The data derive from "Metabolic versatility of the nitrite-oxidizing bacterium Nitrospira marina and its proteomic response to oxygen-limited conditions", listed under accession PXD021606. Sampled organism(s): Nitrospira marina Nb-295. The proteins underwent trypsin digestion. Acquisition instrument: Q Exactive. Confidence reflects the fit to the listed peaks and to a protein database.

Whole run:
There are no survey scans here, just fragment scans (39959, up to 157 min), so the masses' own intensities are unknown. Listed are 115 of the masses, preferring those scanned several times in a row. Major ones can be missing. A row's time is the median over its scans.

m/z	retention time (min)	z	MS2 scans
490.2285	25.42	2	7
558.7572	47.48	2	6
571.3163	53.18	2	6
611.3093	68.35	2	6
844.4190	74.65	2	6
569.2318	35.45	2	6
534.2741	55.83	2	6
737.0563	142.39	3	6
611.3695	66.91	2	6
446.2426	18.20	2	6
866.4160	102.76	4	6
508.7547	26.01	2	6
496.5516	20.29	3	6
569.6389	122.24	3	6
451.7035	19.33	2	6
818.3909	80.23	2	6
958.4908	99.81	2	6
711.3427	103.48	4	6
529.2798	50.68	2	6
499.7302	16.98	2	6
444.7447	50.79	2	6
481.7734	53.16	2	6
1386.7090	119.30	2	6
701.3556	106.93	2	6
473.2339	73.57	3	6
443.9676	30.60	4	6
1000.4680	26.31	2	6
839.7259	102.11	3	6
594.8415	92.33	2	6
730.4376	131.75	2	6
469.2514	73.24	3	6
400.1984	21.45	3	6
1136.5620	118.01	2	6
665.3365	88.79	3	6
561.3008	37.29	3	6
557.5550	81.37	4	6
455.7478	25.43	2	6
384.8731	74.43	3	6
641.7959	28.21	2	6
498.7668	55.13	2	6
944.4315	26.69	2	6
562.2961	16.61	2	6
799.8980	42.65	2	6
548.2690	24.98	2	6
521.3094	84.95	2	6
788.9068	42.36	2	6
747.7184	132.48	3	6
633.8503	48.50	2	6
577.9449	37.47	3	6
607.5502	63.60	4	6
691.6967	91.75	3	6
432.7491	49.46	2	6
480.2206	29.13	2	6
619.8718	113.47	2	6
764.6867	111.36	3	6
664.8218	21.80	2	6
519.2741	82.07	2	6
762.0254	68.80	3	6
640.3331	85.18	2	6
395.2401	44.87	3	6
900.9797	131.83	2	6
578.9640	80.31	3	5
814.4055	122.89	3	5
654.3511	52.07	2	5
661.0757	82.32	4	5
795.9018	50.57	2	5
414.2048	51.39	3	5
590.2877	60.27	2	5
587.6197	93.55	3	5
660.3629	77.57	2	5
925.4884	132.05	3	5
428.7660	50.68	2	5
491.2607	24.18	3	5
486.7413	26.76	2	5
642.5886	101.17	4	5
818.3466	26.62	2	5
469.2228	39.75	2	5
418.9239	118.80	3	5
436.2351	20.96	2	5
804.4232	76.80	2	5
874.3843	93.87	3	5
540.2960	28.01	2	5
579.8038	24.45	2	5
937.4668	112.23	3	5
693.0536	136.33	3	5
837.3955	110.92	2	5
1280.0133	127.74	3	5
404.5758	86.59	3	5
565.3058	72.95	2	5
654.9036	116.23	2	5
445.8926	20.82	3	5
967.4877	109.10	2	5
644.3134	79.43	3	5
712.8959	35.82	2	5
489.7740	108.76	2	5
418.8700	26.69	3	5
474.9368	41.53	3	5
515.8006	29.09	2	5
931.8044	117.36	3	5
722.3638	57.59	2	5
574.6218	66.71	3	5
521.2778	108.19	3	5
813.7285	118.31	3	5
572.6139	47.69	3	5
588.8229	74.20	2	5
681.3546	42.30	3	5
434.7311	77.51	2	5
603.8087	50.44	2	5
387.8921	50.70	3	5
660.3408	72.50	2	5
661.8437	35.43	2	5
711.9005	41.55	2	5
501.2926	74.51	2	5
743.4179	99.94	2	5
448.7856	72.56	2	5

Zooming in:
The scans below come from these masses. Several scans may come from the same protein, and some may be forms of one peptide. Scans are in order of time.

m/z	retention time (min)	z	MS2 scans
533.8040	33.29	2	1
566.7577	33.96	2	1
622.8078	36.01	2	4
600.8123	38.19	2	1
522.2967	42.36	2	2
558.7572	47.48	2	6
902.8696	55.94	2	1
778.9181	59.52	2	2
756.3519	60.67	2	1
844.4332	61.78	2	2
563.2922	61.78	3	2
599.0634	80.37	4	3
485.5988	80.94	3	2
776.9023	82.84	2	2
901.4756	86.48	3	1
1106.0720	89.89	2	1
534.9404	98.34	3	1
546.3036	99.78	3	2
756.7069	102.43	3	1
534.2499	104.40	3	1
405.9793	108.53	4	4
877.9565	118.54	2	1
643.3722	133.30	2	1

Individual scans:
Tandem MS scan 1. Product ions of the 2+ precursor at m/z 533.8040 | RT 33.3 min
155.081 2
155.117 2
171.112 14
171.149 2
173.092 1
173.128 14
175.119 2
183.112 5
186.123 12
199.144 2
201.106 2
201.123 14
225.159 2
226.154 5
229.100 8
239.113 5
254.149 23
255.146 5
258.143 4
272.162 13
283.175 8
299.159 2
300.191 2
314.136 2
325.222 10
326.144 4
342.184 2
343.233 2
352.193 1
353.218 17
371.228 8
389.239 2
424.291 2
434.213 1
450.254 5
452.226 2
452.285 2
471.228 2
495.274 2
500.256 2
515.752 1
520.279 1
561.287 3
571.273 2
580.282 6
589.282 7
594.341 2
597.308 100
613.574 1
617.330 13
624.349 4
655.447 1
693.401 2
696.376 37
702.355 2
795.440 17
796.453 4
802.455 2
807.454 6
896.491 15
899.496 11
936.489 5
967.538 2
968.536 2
Interpreted peaks:
  155.081 int. AT-H2O
  171.112 b2+
  171.149 int. VV-CO
  173.092 int. AT
  173.128 int. TV-CO
  175.119 y1+
  183.112 int. TV-H2O
  199.144 int. VV
  201.123 int. TV
  254.149 b3-H2O+
  255.146 y2-NH3+
  272.162 b3+
  299.159 y5++
  300.191 int. TVV
  326.144 int. PNN
  343.233 a4+
  353.218 b4-H2O+
  371.228 b4+
  452.285 b5-H2O+
  500.256 y4+
  580.282 y5-NH3+
  597.308 y5+
  696.376 y6+
  795.440 b8+
  896.491 y8+
  967.538 y9+
  968.536 y9+ isotope
Potential peptides:
  VATVVPNNPR 0.99

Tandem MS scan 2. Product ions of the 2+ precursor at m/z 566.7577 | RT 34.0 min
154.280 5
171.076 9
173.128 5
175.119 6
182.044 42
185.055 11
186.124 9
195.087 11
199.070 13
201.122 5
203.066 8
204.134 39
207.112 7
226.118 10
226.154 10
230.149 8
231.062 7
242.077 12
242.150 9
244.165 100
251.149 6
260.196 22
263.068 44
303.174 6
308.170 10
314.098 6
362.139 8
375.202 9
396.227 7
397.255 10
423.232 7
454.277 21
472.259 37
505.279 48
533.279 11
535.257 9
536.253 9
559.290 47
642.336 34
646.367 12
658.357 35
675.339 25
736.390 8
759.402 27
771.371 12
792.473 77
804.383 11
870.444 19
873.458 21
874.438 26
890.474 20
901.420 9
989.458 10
Interpreted peaks:
  186.124 y2-H2O+
  199.070 b2-CH4SO+
  204.134 y2+
  263.068 b2+
  362.139 b3+
  505.279 y5+
  642.336 y6+
  771.371 y7+
  870.444 y8+
Potential peptides:
  DM[+15.9949]VEHGPFGK 0.98

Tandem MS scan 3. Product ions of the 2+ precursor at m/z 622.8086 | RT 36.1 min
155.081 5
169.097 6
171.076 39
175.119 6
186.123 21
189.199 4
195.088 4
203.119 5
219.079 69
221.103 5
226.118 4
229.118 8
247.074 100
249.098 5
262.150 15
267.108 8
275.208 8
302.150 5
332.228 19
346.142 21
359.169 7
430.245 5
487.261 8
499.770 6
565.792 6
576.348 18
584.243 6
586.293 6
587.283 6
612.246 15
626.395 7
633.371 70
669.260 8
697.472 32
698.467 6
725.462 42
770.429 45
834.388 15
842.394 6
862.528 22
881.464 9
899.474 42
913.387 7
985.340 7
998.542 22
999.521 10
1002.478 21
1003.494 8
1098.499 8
Interpreted peaks:
  155.081 int. GP
  186.123 int. GK
  195.088 int. HG
  219.079 a2+
  229.118 int. VE
  247.074 b2+
  249.098 int. EH-H2O
  267.108 int. EH
  275.208 y2+
  302.150 int. GPF
  332.228 y3+
  346.142 b3+
  359.169 int. GPFG
  430.245 int. PFGK
  499.770 y9++
  576.348 y5+
  612.246 b5+
  633.371 y6+
  669.260 b6+
  770.429 y7+
  881.464 y8-H2O+
  899.474 y8+
  913.387 b8+
  998.542 y9+
  1098.499 b10+
Potential peptides:
  DMVEHGPFGKK 0.99

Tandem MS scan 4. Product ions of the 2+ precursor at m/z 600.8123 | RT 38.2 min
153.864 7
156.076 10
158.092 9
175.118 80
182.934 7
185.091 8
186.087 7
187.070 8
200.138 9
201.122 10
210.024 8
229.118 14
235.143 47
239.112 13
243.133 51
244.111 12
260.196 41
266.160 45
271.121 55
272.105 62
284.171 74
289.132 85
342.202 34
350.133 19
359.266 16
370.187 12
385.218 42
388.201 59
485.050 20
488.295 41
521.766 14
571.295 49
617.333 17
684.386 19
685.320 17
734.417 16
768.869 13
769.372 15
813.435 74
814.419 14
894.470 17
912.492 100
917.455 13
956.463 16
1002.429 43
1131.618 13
Interpreted peaks:
  201.122 int. VE-CO
  229.118 int. VE
  239.112 int. TH
  243.133 int. EI
  266.160 y2-H2O+
  271.121 b2-H2O+
  272.105 b2-NH3+
  284.171 y2+
  289.132 b2+
  342.202 int. VEI
  370.187 b3-H2O+
  385.218 y3+
  388.201 b3+
  571.295 y4+
  684.386 y5+
  813.435 y6+
  894.470 y7-H2O+
  912.492 y7+
  917.455 b7+
Potential peptides:
  C[+57.0215]KVEIWTHK 0.99

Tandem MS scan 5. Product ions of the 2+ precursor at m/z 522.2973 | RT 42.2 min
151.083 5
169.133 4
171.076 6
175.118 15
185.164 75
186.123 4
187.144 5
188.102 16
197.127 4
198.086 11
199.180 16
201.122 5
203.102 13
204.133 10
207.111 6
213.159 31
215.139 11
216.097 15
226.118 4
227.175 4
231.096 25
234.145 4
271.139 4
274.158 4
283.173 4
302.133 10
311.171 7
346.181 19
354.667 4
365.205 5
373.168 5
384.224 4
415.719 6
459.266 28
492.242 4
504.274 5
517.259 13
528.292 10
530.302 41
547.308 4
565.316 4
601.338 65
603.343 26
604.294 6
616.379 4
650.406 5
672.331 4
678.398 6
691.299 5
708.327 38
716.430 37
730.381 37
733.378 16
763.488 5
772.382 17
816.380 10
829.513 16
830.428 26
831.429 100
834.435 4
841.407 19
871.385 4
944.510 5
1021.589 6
Interpreted peaks:
  175.118 y1+
  185.164 a2+
  187.144 int. LT-CO
  197.127 int. LT-H2O
  203.102 int. TE-CO
  213.159 b2+
  215.139 int. LT
  231.096 int. TE
  302.133 int. TEA
  346.181 y3+
  373.168 int. TEAA
  459.266 y4+
  530.302 y5+
  601.338 y6+
  730.381 y7+
  831.429 y8+
  944.510 y9+
Potential peptides:
  VLTEAAINGR 0.99

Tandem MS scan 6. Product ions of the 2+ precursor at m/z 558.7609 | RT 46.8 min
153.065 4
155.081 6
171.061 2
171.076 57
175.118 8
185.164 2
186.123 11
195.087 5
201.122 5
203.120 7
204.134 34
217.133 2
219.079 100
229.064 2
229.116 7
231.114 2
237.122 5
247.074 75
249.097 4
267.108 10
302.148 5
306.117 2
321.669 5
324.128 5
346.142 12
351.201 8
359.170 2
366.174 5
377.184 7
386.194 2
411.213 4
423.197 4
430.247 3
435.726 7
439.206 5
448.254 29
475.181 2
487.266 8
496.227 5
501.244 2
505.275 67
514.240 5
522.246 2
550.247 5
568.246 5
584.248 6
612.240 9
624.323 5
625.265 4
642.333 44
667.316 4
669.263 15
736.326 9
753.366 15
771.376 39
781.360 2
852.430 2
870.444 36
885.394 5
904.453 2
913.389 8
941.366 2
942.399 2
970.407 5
Relative to scan 2, the neutral mass is about 15.99 Da lighter. Recurring here: scan 2's y2+, y5+, y6+, y7+ and y8+. Shifted by that mass: that scan's b2+ to 247.074, b3+ to 346.142.
Interpreted peaks:
  155.081 int. GP
  186.123 y2-H2O+
  195.087 int. HG
  201.122 int. VE-CO
  203.120 int. MV-CO
  204.134 y2+
  219.079 a2+
  229.064 b2-H2O+
  229.116 int. VE
  231.114 int. MV
  247.074 b2+
  249.097 int. EH-H2O
  267.108 int. EH
  302.148 int. GPF
  306.117 int. EHG-H2O
  321.669 y6++
  324.128 int. EHG
  346.142 b3+
  351.201 y3+
  359.170 int. GPFG
  366.174 int. VEH
  377.184 y7-H2O++
  386.194 y7++
  423.197 int. VEHG
  430.247 y4-H2O+
  435.726 y8++
  439.206 int. HGPF
  448.254 y4+
  475.181 b4+
  501.244 y9++
  505.275 y5+
  550.247 parent-NH3++
  584.248 a5+
  612.240 b5+
  642.333 y6+
  669.263 b6+
  753.366 y7-H2O+
  771.376 y7+
  852.430 y8-H2O+
  870.444 y8+
  885.394 a8+
  913.389 b8+
  970.407 b9+
Potential peptides:
  DMVEHGPFGK 0.99

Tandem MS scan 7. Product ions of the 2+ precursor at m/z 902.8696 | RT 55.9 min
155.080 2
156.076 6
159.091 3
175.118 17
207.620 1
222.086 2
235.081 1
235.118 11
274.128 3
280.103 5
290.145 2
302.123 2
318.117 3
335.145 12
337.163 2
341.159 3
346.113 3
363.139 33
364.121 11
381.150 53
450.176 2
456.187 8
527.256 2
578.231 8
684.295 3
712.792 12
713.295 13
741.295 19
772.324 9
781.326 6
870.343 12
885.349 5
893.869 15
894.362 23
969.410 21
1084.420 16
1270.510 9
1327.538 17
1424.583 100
Interpreted peaks:
  155.080 int. PG
  159.091 imm(W)
  175.118 y1+
  235.118 int. HP
  290.145 y2+
  341.159 int. PGW
  363.139 b3-H2O+
  364.121 b3-NH3+
  381.150 b3+
  450.176 y3+
  456.187 int. PGWD
  578.231 y5+
  684.295 int. PGWDVE
  712.792 y12++
  713.295 y12++ isotope
  741.295 y6+
  772.324 y13-H2O++
  781.326 y13++
  870.343 y7+
  893.869 parent-H2O++
  894.362 parent-NH3++
  969.410 y8+
  1084.420 y9+
  1270.510 y10+
  1327.538 y11+
  1424.583 y12+
Potential peptides:
  ENHPGWDVEYGAC[+57.0215]DR 0.99

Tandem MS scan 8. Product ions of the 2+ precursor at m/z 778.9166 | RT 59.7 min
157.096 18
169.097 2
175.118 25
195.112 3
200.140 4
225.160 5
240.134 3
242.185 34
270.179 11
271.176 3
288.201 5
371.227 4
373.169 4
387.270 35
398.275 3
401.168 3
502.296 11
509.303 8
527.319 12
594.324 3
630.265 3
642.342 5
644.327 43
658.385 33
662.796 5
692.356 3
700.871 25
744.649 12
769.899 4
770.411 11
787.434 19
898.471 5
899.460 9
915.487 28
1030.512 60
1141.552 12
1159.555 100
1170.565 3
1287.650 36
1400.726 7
Interpreted peaks:
  157.096 b2+
  175.118 y1+
  242.185 a3+
  270.179 b3+
  271.176 y2-NH3+
  288.201 y2+
  371.227 int. LKE
  373.169 int. KED
  387.270 y3+
  398.275 b4+
  401.168 int. EGVD
  502.296 y4+
  509.303 b5-H2O+
  527.319 b5+
  642.342 b6+
  644.327 y11++
  658.385 y6+
  692.356 y12-NH3++
  700.871 y12++
  787.434 y7+
  915.487 y8+
  1030.512 y9+
  1141.552 y10-H2O+
  1159.555 y10+
  1170.565 b11+
  1287.650 y11+
  1400.726 y12+
Potential peptides:
  GVLKEDQEGVDVLR 0.99

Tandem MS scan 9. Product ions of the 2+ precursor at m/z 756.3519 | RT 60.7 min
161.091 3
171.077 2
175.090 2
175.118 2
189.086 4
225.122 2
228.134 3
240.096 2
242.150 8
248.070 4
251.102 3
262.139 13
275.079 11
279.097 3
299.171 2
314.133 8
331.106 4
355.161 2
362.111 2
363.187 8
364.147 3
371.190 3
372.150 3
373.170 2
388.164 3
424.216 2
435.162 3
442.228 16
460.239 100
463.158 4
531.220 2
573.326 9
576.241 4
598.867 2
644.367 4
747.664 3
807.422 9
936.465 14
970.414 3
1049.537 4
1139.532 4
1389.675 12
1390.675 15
Interpreted peaks:
  161.091 a2+
  171.077 b2-H2O+
  189.086 b2+
  228.134 int. NI
  248.070 int. SC[+57.0215]
  262.139 y2+
  275.079 int. C[+57.0215]N
  314.133 int. PTD
  331.106 b3-H2O+
  362.111 int. SC[+57.0215]N
  363.187 y3+
  364.147 int. EYA
  388.164 int. C[+57.0215]NI
  435.162 a4+
  442.228 y4-H2O+
  460.239 y4+
  463.158 b4+
  573.326 y5+
  576.241 b5+
  644.367 y6+
  807.422 y7+
  936.465 y8+
  1049.537 y9+
Potential peptides:
  TSC[+57.0215]NIEYAIPTDK 0.99

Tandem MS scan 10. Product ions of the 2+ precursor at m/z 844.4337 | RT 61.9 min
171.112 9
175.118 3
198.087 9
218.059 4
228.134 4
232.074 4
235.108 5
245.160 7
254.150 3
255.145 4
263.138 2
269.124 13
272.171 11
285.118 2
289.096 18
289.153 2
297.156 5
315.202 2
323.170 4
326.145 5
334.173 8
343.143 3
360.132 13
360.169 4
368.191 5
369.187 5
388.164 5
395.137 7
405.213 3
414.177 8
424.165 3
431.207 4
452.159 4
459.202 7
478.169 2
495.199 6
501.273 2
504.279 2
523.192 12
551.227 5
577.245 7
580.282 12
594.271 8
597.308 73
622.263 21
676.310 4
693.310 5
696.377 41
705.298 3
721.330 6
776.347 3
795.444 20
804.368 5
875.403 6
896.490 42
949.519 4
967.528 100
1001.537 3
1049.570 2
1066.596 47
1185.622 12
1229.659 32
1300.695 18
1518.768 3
Against scan 1, the neutral mass is about 621.26 Da heavier. Recurring here: scan 1's b2+, y1+, y5+, y6+, y8+ and y9+.
Interpreted peaks:
  171.112 b2+
  175.118 y1+
  218.059 int. GC[+57.0215]
  228.134 b3+
  232.074 int. C[+57.0215]A
  235.108 int. AY
  255.145 y2-NH3+
  263.138 int. YV
  272.171 y2+
  289.096 int. AGC[+57.0215]
  326.145 int. PNN
  334.173 int. AYV
  360.132 int. AGC[+57.0215]A
  360.169 a4+
  369.187 y3-NH3+
  388.164 b4+
  395.137 int. C[+57.0215]AY
  405.213 int. AYVA
  431.207 a5+
  452.159 int. GC[+57.0215]AY
  459.202 b5+
  580.282 y5-NH3+
  594.271 a6+
  597.308 y5+
  622.263 b6+
  696.377 y6+
  721.330 b7+
  795.444 y7+
  875.403 b9-H2O+
  896.490 y8+
  949.519 y9-H2O+
  967.528 y9+
  1049.570 y10-NH3+
  1066.596 y10+
  1229.659 y11+
  1300.695 y12+
Potential peptides:
  VAGC[+57.0215]AYVATVVPNNPR 0.99

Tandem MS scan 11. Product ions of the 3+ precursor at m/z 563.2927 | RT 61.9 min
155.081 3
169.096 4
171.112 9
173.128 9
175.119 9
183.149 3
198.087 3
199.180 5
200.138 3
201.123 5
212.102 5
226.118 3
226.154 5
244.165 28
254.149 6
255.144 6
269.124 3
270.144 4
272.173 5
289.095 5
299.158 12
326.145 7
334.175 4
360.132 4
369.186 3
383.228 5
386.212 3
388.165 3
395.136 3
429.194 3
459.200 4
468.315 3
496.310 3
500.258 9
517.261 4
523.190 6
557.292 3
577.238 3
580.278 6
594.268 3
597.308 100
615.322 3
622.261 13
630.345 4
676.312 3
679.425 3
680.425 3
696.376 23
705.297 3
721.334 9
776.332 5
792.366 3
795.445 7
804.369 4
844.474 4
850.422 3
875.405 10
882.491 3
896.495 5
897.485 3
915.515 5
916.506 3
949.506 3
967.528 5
Same neutral mass as scan 10, at another charge and at about the same time. Shared peaks include scan 10's b7+, y1+, y2+, y5+, y6+, y7+, y8+ and y9+.
Interpreted peaks:
  171.112 b2+
  173.128 int. TV-CO
  175.119 y1+
  200.138 a3+
  201.123 int. TV
  212.102 int. PN
  255.144 y2-NH3+
  272.173 y2+
  289.095 int. AGC[+57.0215]
  299.158 y5++
  326.145 int. PNN
  334.175 int. AYV
  360.132 int. AGC[+57.0215]A
  369.186 y3-NH3+
  386.212 y3+
  388.165 b4+
  395.136 int. C[+57.0215]AY
  459.200 b5+
  500.258 y4+
  557.292 parent-H2O+++
  580.278 y5-NH3+
  594.268 a6+
  597.308 y5+
  622.261 b6+
  696.376 y6+
  721.334 b7+
  792.366 b8+
  795.445 y7+
  875.405 b9-H2O+
  896.495 y8+
  949.506 y9-H2O+
  967.528 y9+
Potential peptides:
  VAGC[+57.0215]AYVATVVPNNPR 0.99

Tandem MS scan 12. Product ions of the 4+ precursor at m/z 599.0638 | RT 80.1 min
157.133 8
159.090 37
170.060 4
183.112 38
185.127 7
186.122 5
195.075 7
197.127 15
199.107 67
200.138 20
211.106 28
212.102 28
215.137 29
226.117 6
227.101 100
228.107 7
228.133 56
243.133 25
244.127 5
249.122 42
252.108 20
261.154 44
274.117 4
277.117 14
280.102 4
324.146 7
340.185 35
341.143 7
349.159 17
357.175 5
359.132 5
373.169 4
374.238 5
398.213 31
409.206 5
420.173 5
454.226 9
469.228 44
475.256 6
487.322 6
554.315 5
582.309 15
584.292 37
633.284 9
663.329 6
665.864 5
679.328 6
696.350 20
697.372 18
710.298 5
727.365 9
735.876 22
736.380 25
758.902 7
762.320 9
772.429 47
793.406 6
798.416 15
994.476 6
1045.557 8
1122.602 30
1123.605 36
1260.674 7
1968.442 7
Interpreted peaks:
  159.090 imm(W)
  200.138 a2+
  211.106 b2-NH3+
  228.133 b2+
  244.127 y2-NH3+
  261.154 y2+
  340.185 int. PEI
  341.143 int. NPE
  349.159 int. PNH
  357.175 int. EIN
  398.213 y3+
  454.226 b4+
  469.228 int. PEIE
  582.309 int. PEIEI
  584.292 y4+
  679.328 b6-NH3+
  696.350 b6+
  697.372 y5+
  727.365 y12-NH3++
  735.876 y12++
  736.380 y12++ isotope
  798.416 y6+
  1122.602 y9+
  1123.605 y9+ isotope
Potential peptides:
  INPEIEINPNHPNLTIWHNK 0.99

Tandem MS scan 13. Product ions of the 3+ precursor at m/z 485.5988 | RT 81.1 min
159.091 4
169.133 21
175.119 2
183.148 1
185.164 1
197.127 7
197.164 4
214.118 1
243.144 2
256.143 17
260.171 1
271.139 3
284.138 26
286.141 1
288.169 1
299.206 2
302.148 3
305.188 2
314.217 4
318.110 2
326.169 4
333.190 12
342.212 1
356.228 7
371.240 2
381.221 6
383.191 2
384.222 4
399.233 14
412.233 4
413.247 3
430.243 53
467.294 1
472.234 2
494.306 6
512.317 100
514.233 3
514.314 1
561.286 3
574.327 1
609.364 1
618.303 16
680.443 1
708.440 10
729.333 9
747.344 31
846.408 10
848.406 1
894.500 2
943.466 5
Interpreted peaks:
  159.091 imm(W)
  169.133 int. PV-CO
  197.127 int. PV
  214.118 int. GGV
  243.144 b3+
  256.143 int. PW-CO
  271.139 int. GGVG
  284.138 int. PW
  286.141 int. VEG
  305.188 b7++
  314.217 a4+
  318.110 int. EGM
  326.169 int. PVE
  333.190 y2+
  342.212 b4+
  371.240 a5+
  381.221 b5-H2O+
  383.191 int. PVEG
  399.233 b5+
  412.233 y3-H2O+
  430.243 y3+
  472.234 y8++
  494.306 b6-H2O+
  512.317 b6+
  514.233 int. PVEGM
  561.286 y4+
  609.364 b7+
  618.303 y5+
  680.443 a8+
  708.440 b8+
  729.333 y6-H2O+
  747.344 y6+
  846.408 y7+
  894.500 b10+
  943.466 y8+
Potential peptides:
  KGGVGLPVEGMPWK 0.99

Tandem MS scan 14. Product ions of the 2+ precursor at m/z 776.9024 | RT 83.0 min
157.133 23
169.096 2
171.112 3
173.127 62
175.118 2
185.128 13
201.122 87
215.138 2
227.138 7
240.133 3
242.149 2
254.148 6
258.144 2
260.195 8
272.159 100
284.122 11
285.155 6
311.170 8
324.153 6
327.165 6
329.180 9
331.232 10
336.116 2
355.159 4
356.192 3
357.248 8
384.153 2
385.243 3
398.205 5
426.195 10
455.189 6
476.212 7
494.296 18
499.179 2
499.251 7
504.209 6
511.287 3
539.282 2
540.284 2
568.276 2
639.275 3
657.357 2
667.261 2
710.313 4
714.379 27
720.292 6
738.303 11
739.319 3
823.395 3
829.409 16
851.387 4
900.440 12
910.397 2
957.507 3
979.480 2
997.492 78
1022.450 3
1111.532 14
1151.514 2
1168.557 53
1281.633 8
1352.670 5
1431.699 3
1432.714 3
Interpreted peaks:
  157.133 int. LA-CO
  169.096 int. PA
  171.112 int. IG
  173.127 a2+
  185.128 int. LA
  201.122 b2+
  242.149 int. AIG
  254.148 b3-H2O+
  260.195 y2+
  272.159 b3+
  284.122 int. PAD
  285.155 int. IGN
  331.232 y3+
  336.116 int. DGY
  356.192 int. AIGN
  357.248 a4+
  384.153 int. GYY
  385.243 b4+
  455.189 int. GYYA
  494.296 y4+
  499.179 int. DGYY
  499.251 y9++
  504.209 int. PADGY
  539.282 b6-NH3+
  657.357 y5+
  714.379 y6+
  829.409 y7+
  900.440 y8+
  979.480 y9-H2O+
  997.492 y9+
  1111.532 y10+
  1168.557 y11+
  1281.633 y12+
  1352.670 y13+
Potential peptides:
  SLAIGNPADGYYALK 0.99

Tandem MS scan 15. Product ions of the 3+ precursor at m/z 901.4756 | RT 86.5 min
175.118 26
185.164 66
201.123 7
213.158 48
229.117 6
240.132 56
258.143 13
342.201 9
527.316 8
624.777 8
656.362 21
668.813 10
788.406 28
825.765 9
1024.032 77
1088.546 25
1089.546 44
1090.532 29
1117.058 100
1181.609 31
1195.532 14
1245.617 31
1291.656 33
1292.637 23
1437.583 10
Interpreted peaks:
  175.118 y1+
  185.164 a2+
  201.123 int. SI
  213.158 b2+
  229.117 int. VE
  240.132 int. EK-H2O
  258.143 int. EK
  342.201 b3+
  527.316 b5+
  656.362 b6+
  788.406 y7-H2O+
  1024.032 y20++
  1088.546 y21++
  1117.058 y22++
  1245.617 y24++
Potential peptides:
  LVEKGEPVGVIAAQSIGEPGTQLTMR, carrying a sodium ion in place of a proton (+21.982 Da) at an undetermined site 0.40

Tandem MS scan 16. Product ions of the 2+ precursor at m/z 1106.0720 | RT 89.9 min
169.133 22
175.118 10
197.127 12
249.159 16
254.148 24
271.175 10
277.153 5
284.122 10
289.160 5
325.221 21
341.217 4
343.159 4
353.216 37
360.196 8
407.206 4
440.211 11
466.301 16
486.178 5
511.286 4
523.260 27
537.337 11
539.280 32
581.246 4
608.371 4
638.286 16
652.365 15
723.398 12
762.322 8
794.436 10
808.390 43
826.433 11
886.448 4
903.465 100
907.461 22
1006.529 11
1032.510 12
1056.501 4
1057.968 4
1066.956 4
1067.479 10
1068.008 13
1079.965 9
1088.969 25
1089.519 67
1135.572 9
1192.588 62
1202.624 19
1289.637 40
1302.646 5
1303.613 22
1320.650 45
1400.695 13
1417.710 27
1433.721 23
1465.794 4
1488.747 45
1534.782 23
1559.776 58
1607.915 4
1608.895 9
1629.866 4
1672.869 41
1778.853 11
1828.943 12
Interpreted peaks:
  169.133 int. PV-CO
  175.118 y1+
  197.127 int. PV
  254.148 int. PVG
  284.122 b3+
  341.217 int. GVIA
  353.216 int. PVGV
  407.206 y3+
  440.211 b5+
  466.301 int. PVGVI
  511.286 a6+
  537.337 int. PVGVIA
  539.280 b6+
  652.365 b7+
  723.398 b8+
  794.436 b9+
  886.448 y8-NH3+
  903.465 y8+
  1032.510 y9+
  1089.519 y10+
  1202.624 y11+
  1289.637 y12+
  1400.695 y13-NH3+
  1417.710 y13+
  1488.747 y14+
  1559.776 y15+
  1672.869 y16+
  1828.943 y18+
Potential peptides:
  GEPVGVIAAQSIGEPGTQLTMR 0.99

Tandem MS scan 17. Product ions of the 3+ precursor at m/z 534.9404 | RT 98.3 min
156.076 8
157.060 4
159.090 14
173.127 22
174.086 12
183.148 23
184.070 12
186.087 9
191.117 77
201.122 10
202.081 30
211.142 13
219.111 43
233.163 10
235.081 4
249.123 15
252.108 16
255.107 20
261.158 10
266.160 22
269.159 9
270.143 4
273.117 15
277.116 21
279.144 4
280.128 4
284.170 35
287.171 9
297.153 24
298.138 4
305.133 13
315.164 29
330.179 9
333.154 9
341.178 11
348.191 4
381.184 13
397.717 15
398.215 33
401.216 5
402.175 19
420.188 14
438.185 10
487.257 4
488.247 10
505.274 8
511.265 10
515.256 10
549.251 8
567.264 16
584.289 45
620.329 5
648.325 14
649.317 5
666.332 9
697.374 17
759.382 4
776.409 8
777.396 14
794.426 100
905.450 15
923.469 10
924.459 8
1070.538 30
Interpreted peaks:
  159.090 imm(W)
  173.127 int. SI-CO
  174.086 int. NS-CO
  183.148 int. PI-CO
  184.070 int. NS-H2O
  186.087 int. AN
  191.117 a2+
  201.122 int. SI
  202.081 int. NS
  211.142 int. PI
  219.111 b2+
  233.163 int. IF-CO
  249.123 int. FE-CO
  252.108 int. NH
  255.107 int. ANS-H2O
  261.158 int. IF
  266.160 y2-H2O+
  273.117 int. ANS
  277.116 int. FE
  284.170 y2+
  297.153 int. NSI-H2O
  315.164 int. NSI
  330.179 int. SIF-H2O
  333.154 b3+
  348.191 int. SIF
  381.184 y3-NH3+
  397.717 y6++
  398.215 y3+
  402.175 b4-H2O+
  420.188 b4+
  438.185 int. WNH
  511.265 int. PIWN
  515.256 b5-H2O+
  567.264 y4-NH3+
  584.289 y4+
  648.325 int. PIWNH
  697.374 y5+
  777.396 y6-NH3+
  794.426 y6+
  905.450 y7-H2O+
  923.469 y7+
  1070.538 y8+
Potential peptides:
  FANSIFEPIWNHK 0.99

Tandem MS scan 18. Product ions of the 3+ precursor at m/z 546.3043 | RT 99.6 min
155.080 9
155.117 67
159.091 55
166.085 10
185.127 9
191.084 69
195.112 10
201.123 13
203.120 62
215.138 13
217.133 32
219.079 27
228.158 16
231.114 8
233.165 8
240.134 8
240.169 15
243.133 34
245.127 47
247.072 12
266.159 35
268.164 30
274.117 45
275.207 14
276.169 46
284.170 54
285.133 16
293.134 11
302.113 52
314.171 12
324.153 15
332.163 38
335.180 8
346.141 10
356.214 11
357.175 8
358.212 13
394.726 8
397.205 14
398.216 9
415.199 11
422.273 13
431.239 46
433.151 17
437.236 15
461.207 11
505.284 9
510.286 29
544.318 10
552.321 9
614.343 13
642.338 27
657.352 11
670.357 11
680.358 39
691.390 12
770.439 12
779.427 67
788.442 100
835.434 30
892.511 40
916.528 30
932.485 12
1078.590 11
Interpreted peaks:
  155.080 b2-CH4SO+
  191.084 a2+
  219.079 b2+
  266.159 y2-H2O+
  268.164 b3-CH4SO+
  284.170 y2+
  314.171 int. ALE
  332.163 b3+
  356.214 int. LEL
  358.212 int. PFI
  394.726 y6++
  397.205 b4-CH4SO+
  398.216 int. IFH
  431.239 y3+
  461.207 b4+
  544.318 y4+
  642.338 int. PFIFH
  691.390 y5+
  788.442 y6+
  916.528 y7+
Potential peptides:
  M[+15.9949]ALELFKPFIFHK 0.99

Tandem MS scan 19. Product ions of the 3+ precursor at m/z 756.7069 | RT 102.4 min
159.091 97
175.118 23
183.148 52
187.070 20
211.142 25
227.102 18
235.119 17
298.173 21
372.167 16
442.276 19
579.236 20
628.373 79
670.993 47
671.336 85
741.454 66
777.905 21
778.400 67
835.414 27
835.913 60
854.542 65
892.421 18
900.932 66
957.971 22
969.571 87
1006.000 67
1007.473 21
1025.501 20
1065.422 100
Interpreted peaks:
  227.102 int. EP
  235.119 int. PH
  628.373 y6+
  741.454 y7+
  835.414 y16++
  854.542 y8+
  892.421 y17-NH3++
  900.932 y17++
  969.571 y9+
  1006.000 y19++
  1065.422 b11+
Potential peptides:
  AGEPLMDGSANPHDILDVLGPK with a sodium ion in place of a proton (+21.982 Da); the site is not settled 0.40

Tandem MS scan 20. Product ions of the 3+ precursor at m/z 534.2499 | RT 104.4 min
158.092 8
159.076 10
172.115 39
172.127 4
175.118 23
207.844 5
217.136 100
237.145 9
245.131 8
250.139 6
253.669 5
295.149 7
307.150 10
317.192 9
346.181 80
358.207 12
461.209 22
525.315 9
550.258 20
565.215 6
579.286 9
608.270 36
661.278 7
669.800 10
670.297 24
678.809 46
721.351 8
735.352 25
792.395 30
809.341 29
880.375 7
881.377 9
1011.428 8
Interpreted peaks:
  158.092 y1-NH3+
  175.118 y1+
  217.136 a2+
  245.131 b2+
  346.181 y3+
  461.209 y4+
  550.258 y10++
  608.270 y5+
  669.800 y12-H2O++
  670.297 y12-NH3++
  678.809 y12++
  721.351 y6+
  735.352 y13++
  792.395 y7+
  809.341 b7+
  880.375 b8+
Potential peptides:
  MLQEAVDALFDNGR with a sodium ion in place of a proton (+21.982 Da); the site is not settled 0.90

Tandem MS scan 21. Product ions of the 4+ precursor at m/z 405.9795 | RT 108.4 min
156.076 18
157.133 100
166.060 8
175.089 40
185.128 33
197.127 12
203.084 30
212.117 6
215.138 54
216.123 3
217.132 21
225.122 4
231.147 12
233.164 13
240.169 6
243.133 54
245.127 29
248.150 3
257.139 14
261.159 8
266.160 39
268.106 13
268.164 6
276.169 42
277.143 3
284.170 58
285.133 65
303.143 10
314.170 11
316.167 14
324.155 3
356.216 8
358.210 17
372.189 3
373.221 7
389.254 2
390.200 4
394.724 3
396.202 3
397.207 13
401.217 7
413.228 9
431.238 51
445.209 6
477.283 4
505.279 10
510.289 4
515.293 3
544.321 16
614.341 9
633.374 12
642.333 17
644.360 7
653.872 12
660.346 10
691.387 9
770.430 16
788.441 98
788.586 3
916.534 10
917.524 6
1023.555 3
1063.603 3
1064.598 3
Compared with scan 18, the neutral mass is about 16.00 Da lighter. Recurring here: scan 18's y2+, y3+, y4+, y5+, y6+, y6++ and y7+. Moved by the same mass: scan 18's b2+ to 203.084, b3+ to 316.167, b4+ to 445.209.
Interpreted peaks:
  175.089 a2+
  203.084 b2+
  216.123 y3++
  266.160 y2-H2O+
  284.170 y2+
  314.170 int. ALE
  316.167 b3+
  356.216 int. LEL
  358.210 int. PFI
  372.189 int. ELF-H2O
  373.221 int. FKP
  389.254 int. LFK
  390.200 int. ELF
  394.724 y6++
  413.228 y3-H2O+
  431.238 y3+
  445.209 b4+
  505.279 int. PFIF
  544.321 y4+
  642.333 int. PFIFH
  644.360 y10-H2O++
  691.387 y5+
  788.441 y6+
  916.534 y7+
  1063.603 y8+
  1064.598 y8+ isotope
Potential peptides:
  MALELFKPFIFHK 0.99

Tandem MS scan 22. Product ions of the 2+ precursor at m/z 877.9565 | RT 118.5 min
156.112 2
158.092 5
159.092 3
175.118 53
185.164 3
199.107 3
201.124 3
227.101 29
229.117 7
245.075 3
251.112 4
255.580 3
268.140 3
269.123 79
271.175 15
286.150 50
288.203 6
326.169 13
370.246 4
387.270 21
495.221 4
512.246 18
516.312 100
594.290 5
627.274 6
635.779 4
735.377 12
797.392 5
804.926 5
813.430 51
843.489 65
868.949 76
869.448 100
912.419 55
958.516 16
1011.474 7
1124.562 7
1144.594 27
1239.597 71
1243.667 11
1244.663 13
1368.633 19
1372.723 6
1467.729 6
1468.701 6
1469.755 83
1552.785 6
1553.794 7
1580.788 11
Interpreted peaks:
  158.092 y1-NH3+
  159.092 imm(W)
  175.118 y1+
  199.107 int. PE-CO
  201.124 int. EV-CO
  227.101 int. PE
  229.117 int. EV
  245.075 int. DE
  268.140 b2-H2O+
  269.123 b2-NH3+
  271.175 y2-NH3+
  286.150 b2+
  288.203 y2+
  326.169 int. PEV
  370.246 y3-NH3+
  387.270 y3+
  495.221 b4-NH3+
  512.246 b4+
  516.312 y4+
  594.290 b5-NH3+
  627.274 int. PEVWD
  735.377 y12++
  797.392 b6+
  804.926 y13-NH3++
  813.430 y13++
  843.489 y7+
  868.949 parent-H2O++
  869.448 parent-NH3++
  912.419 b7+
  958.516 y8+
  1011.474 b8+
  1124.562 b9+
  1144.594 y9+
  1239.597 b10+
  1243.667 y10+
  1244.663 y10+ isotope
  1368.633 b11+
  1372.723 y11+
  1469.755 y12+
  1552.785 a13+
  1553.794 a13+ isotope
  1580.788 b13+
Potential peptides:
  ERPEVWDVLDEVIR 0.99

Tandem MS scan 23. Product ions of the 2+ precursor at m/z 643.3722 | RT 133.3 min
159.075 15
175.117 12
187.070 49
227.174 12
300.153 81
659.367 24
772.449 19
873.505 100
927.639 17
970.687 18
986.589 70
Interpreted peaks:
  159.075 a2+
  175.117 y1+
  187.070 b2+
  227.174 int. LL
  300.153 b3+
  659.367 y5+
  772.449 y6+
  873.505 y7+
  986.589 y8+
Potential peptides:
  DALLTLEEILR 0.99

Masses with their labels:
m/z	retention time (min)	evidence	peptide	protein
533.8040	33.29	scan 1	VATVVPNNPR	forB
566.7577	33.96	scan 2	DM[+15.9949]VEHGPFGK	forB
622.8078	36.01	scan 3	DMVEHGPFGKK	forB
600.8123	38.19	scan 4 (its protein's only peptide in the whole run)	C[+57.0215]KVEIWTHK	Putative pterin-4-alpha-carbinolamine dehydratase (A0A0K2G692) (rests on one peptide)
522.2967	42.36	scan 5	VLTEAAINGR	rpoC
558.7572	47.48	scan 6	DMVEHGPFGK	forB
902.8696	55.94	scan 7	ENHPGWDVEYGAC[+57.0215]DR	Uncharacterized protein (A0ABN7LDM9)
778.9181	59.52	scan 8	GVLKEDQEGVDVLR	Uncharacterized protein (A0ABN7LDM9)
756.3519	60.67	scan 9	TSC[+57.0215]NIEYAIPTDK	forB
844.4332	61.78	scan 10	VAGC[+57.0215]AYVATVVPNNPR	forB
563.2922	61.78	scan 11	VAGC[+57.0215]AYVATVVPNNPR	forB
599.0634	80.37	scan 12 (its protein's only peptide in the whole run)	INPEIEINPNHPNLTIWHNK	Carbon monoxide dehydrogenase (A0ABM8QEW1) (rests on one peptide)
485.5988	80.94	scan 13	KGGVGLPVEGMPWK	Cytochrome c domain-containing protein (D8PBQ8)
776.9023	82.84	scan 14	SLAIGNPADGYYALK	thrC
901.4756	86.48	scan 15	LVEKGEPVGVIAAQSIGEPGTQLTMR plus a sodium ion in place of a proton (+21.982 Da), site not determined (only a guess)	rpoC, if the peptide is right
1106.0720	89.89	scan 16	GEPVGVIAAQSIGEPGTQLTMR	rpoC
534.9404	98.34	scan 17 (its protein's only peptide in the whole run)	FANSIFEPIWNHK	zwf1 (rests on one peptide)
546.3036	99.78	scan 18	M[+15.9949]ALELFKPFIFHK	rpoC
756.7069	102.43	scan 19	AGEPLMDGSANPHDILDVLGPK and a sodium ion in place of a proton (+21.982 Da), position not fixed by the fragments (only a guess)	rpoC, if the peptide is right
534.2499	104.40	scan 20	MLQEAVDALFDNGR plus a sodium ion in place of a proton (+21.982 Da), site not determined	rpoC
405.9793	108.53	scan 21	MALELFKPFIFHK	rpoC
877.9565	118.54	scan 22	ERPEVWDVLDEVIR	rpoC
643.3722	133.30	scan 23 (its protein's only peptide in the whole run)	DALLTLEEILR	Radical SAM superfamily protein (D8PAS8) (rests on one peptide)

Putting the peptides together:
- Scans 1, 2, 3, 6, 9, 10 and 11: 5 peptides of 2-oxoacid:ferredoxin oxidoreductase, beta subunit (forB, A0A0K2G8D4, Nitrospira moscoviensis). These scans cover residues 22-32, 197-212 and 237-249 of its 299 residues.
- Scans 5, 16, 18, 20, 21 and 22: 5 peptides of DNA-directed RNA polymerase subunit beta' (rpoC, D8PCU5, Nitrospira defluvii). These scans cover residues 299-312, 373-385, 405-418, 894-915 and 1321-1330 of its 1396 residues. Scans 15 and 19 may belong here too.
- Scans 7 and 8: 2 peptides of Uncharacterized protein (NSPZN2_160060, A0ABN7LDM9, Nitrospira defluvii). These scans cover residues 102-115 and 316-330 of its 343 residues.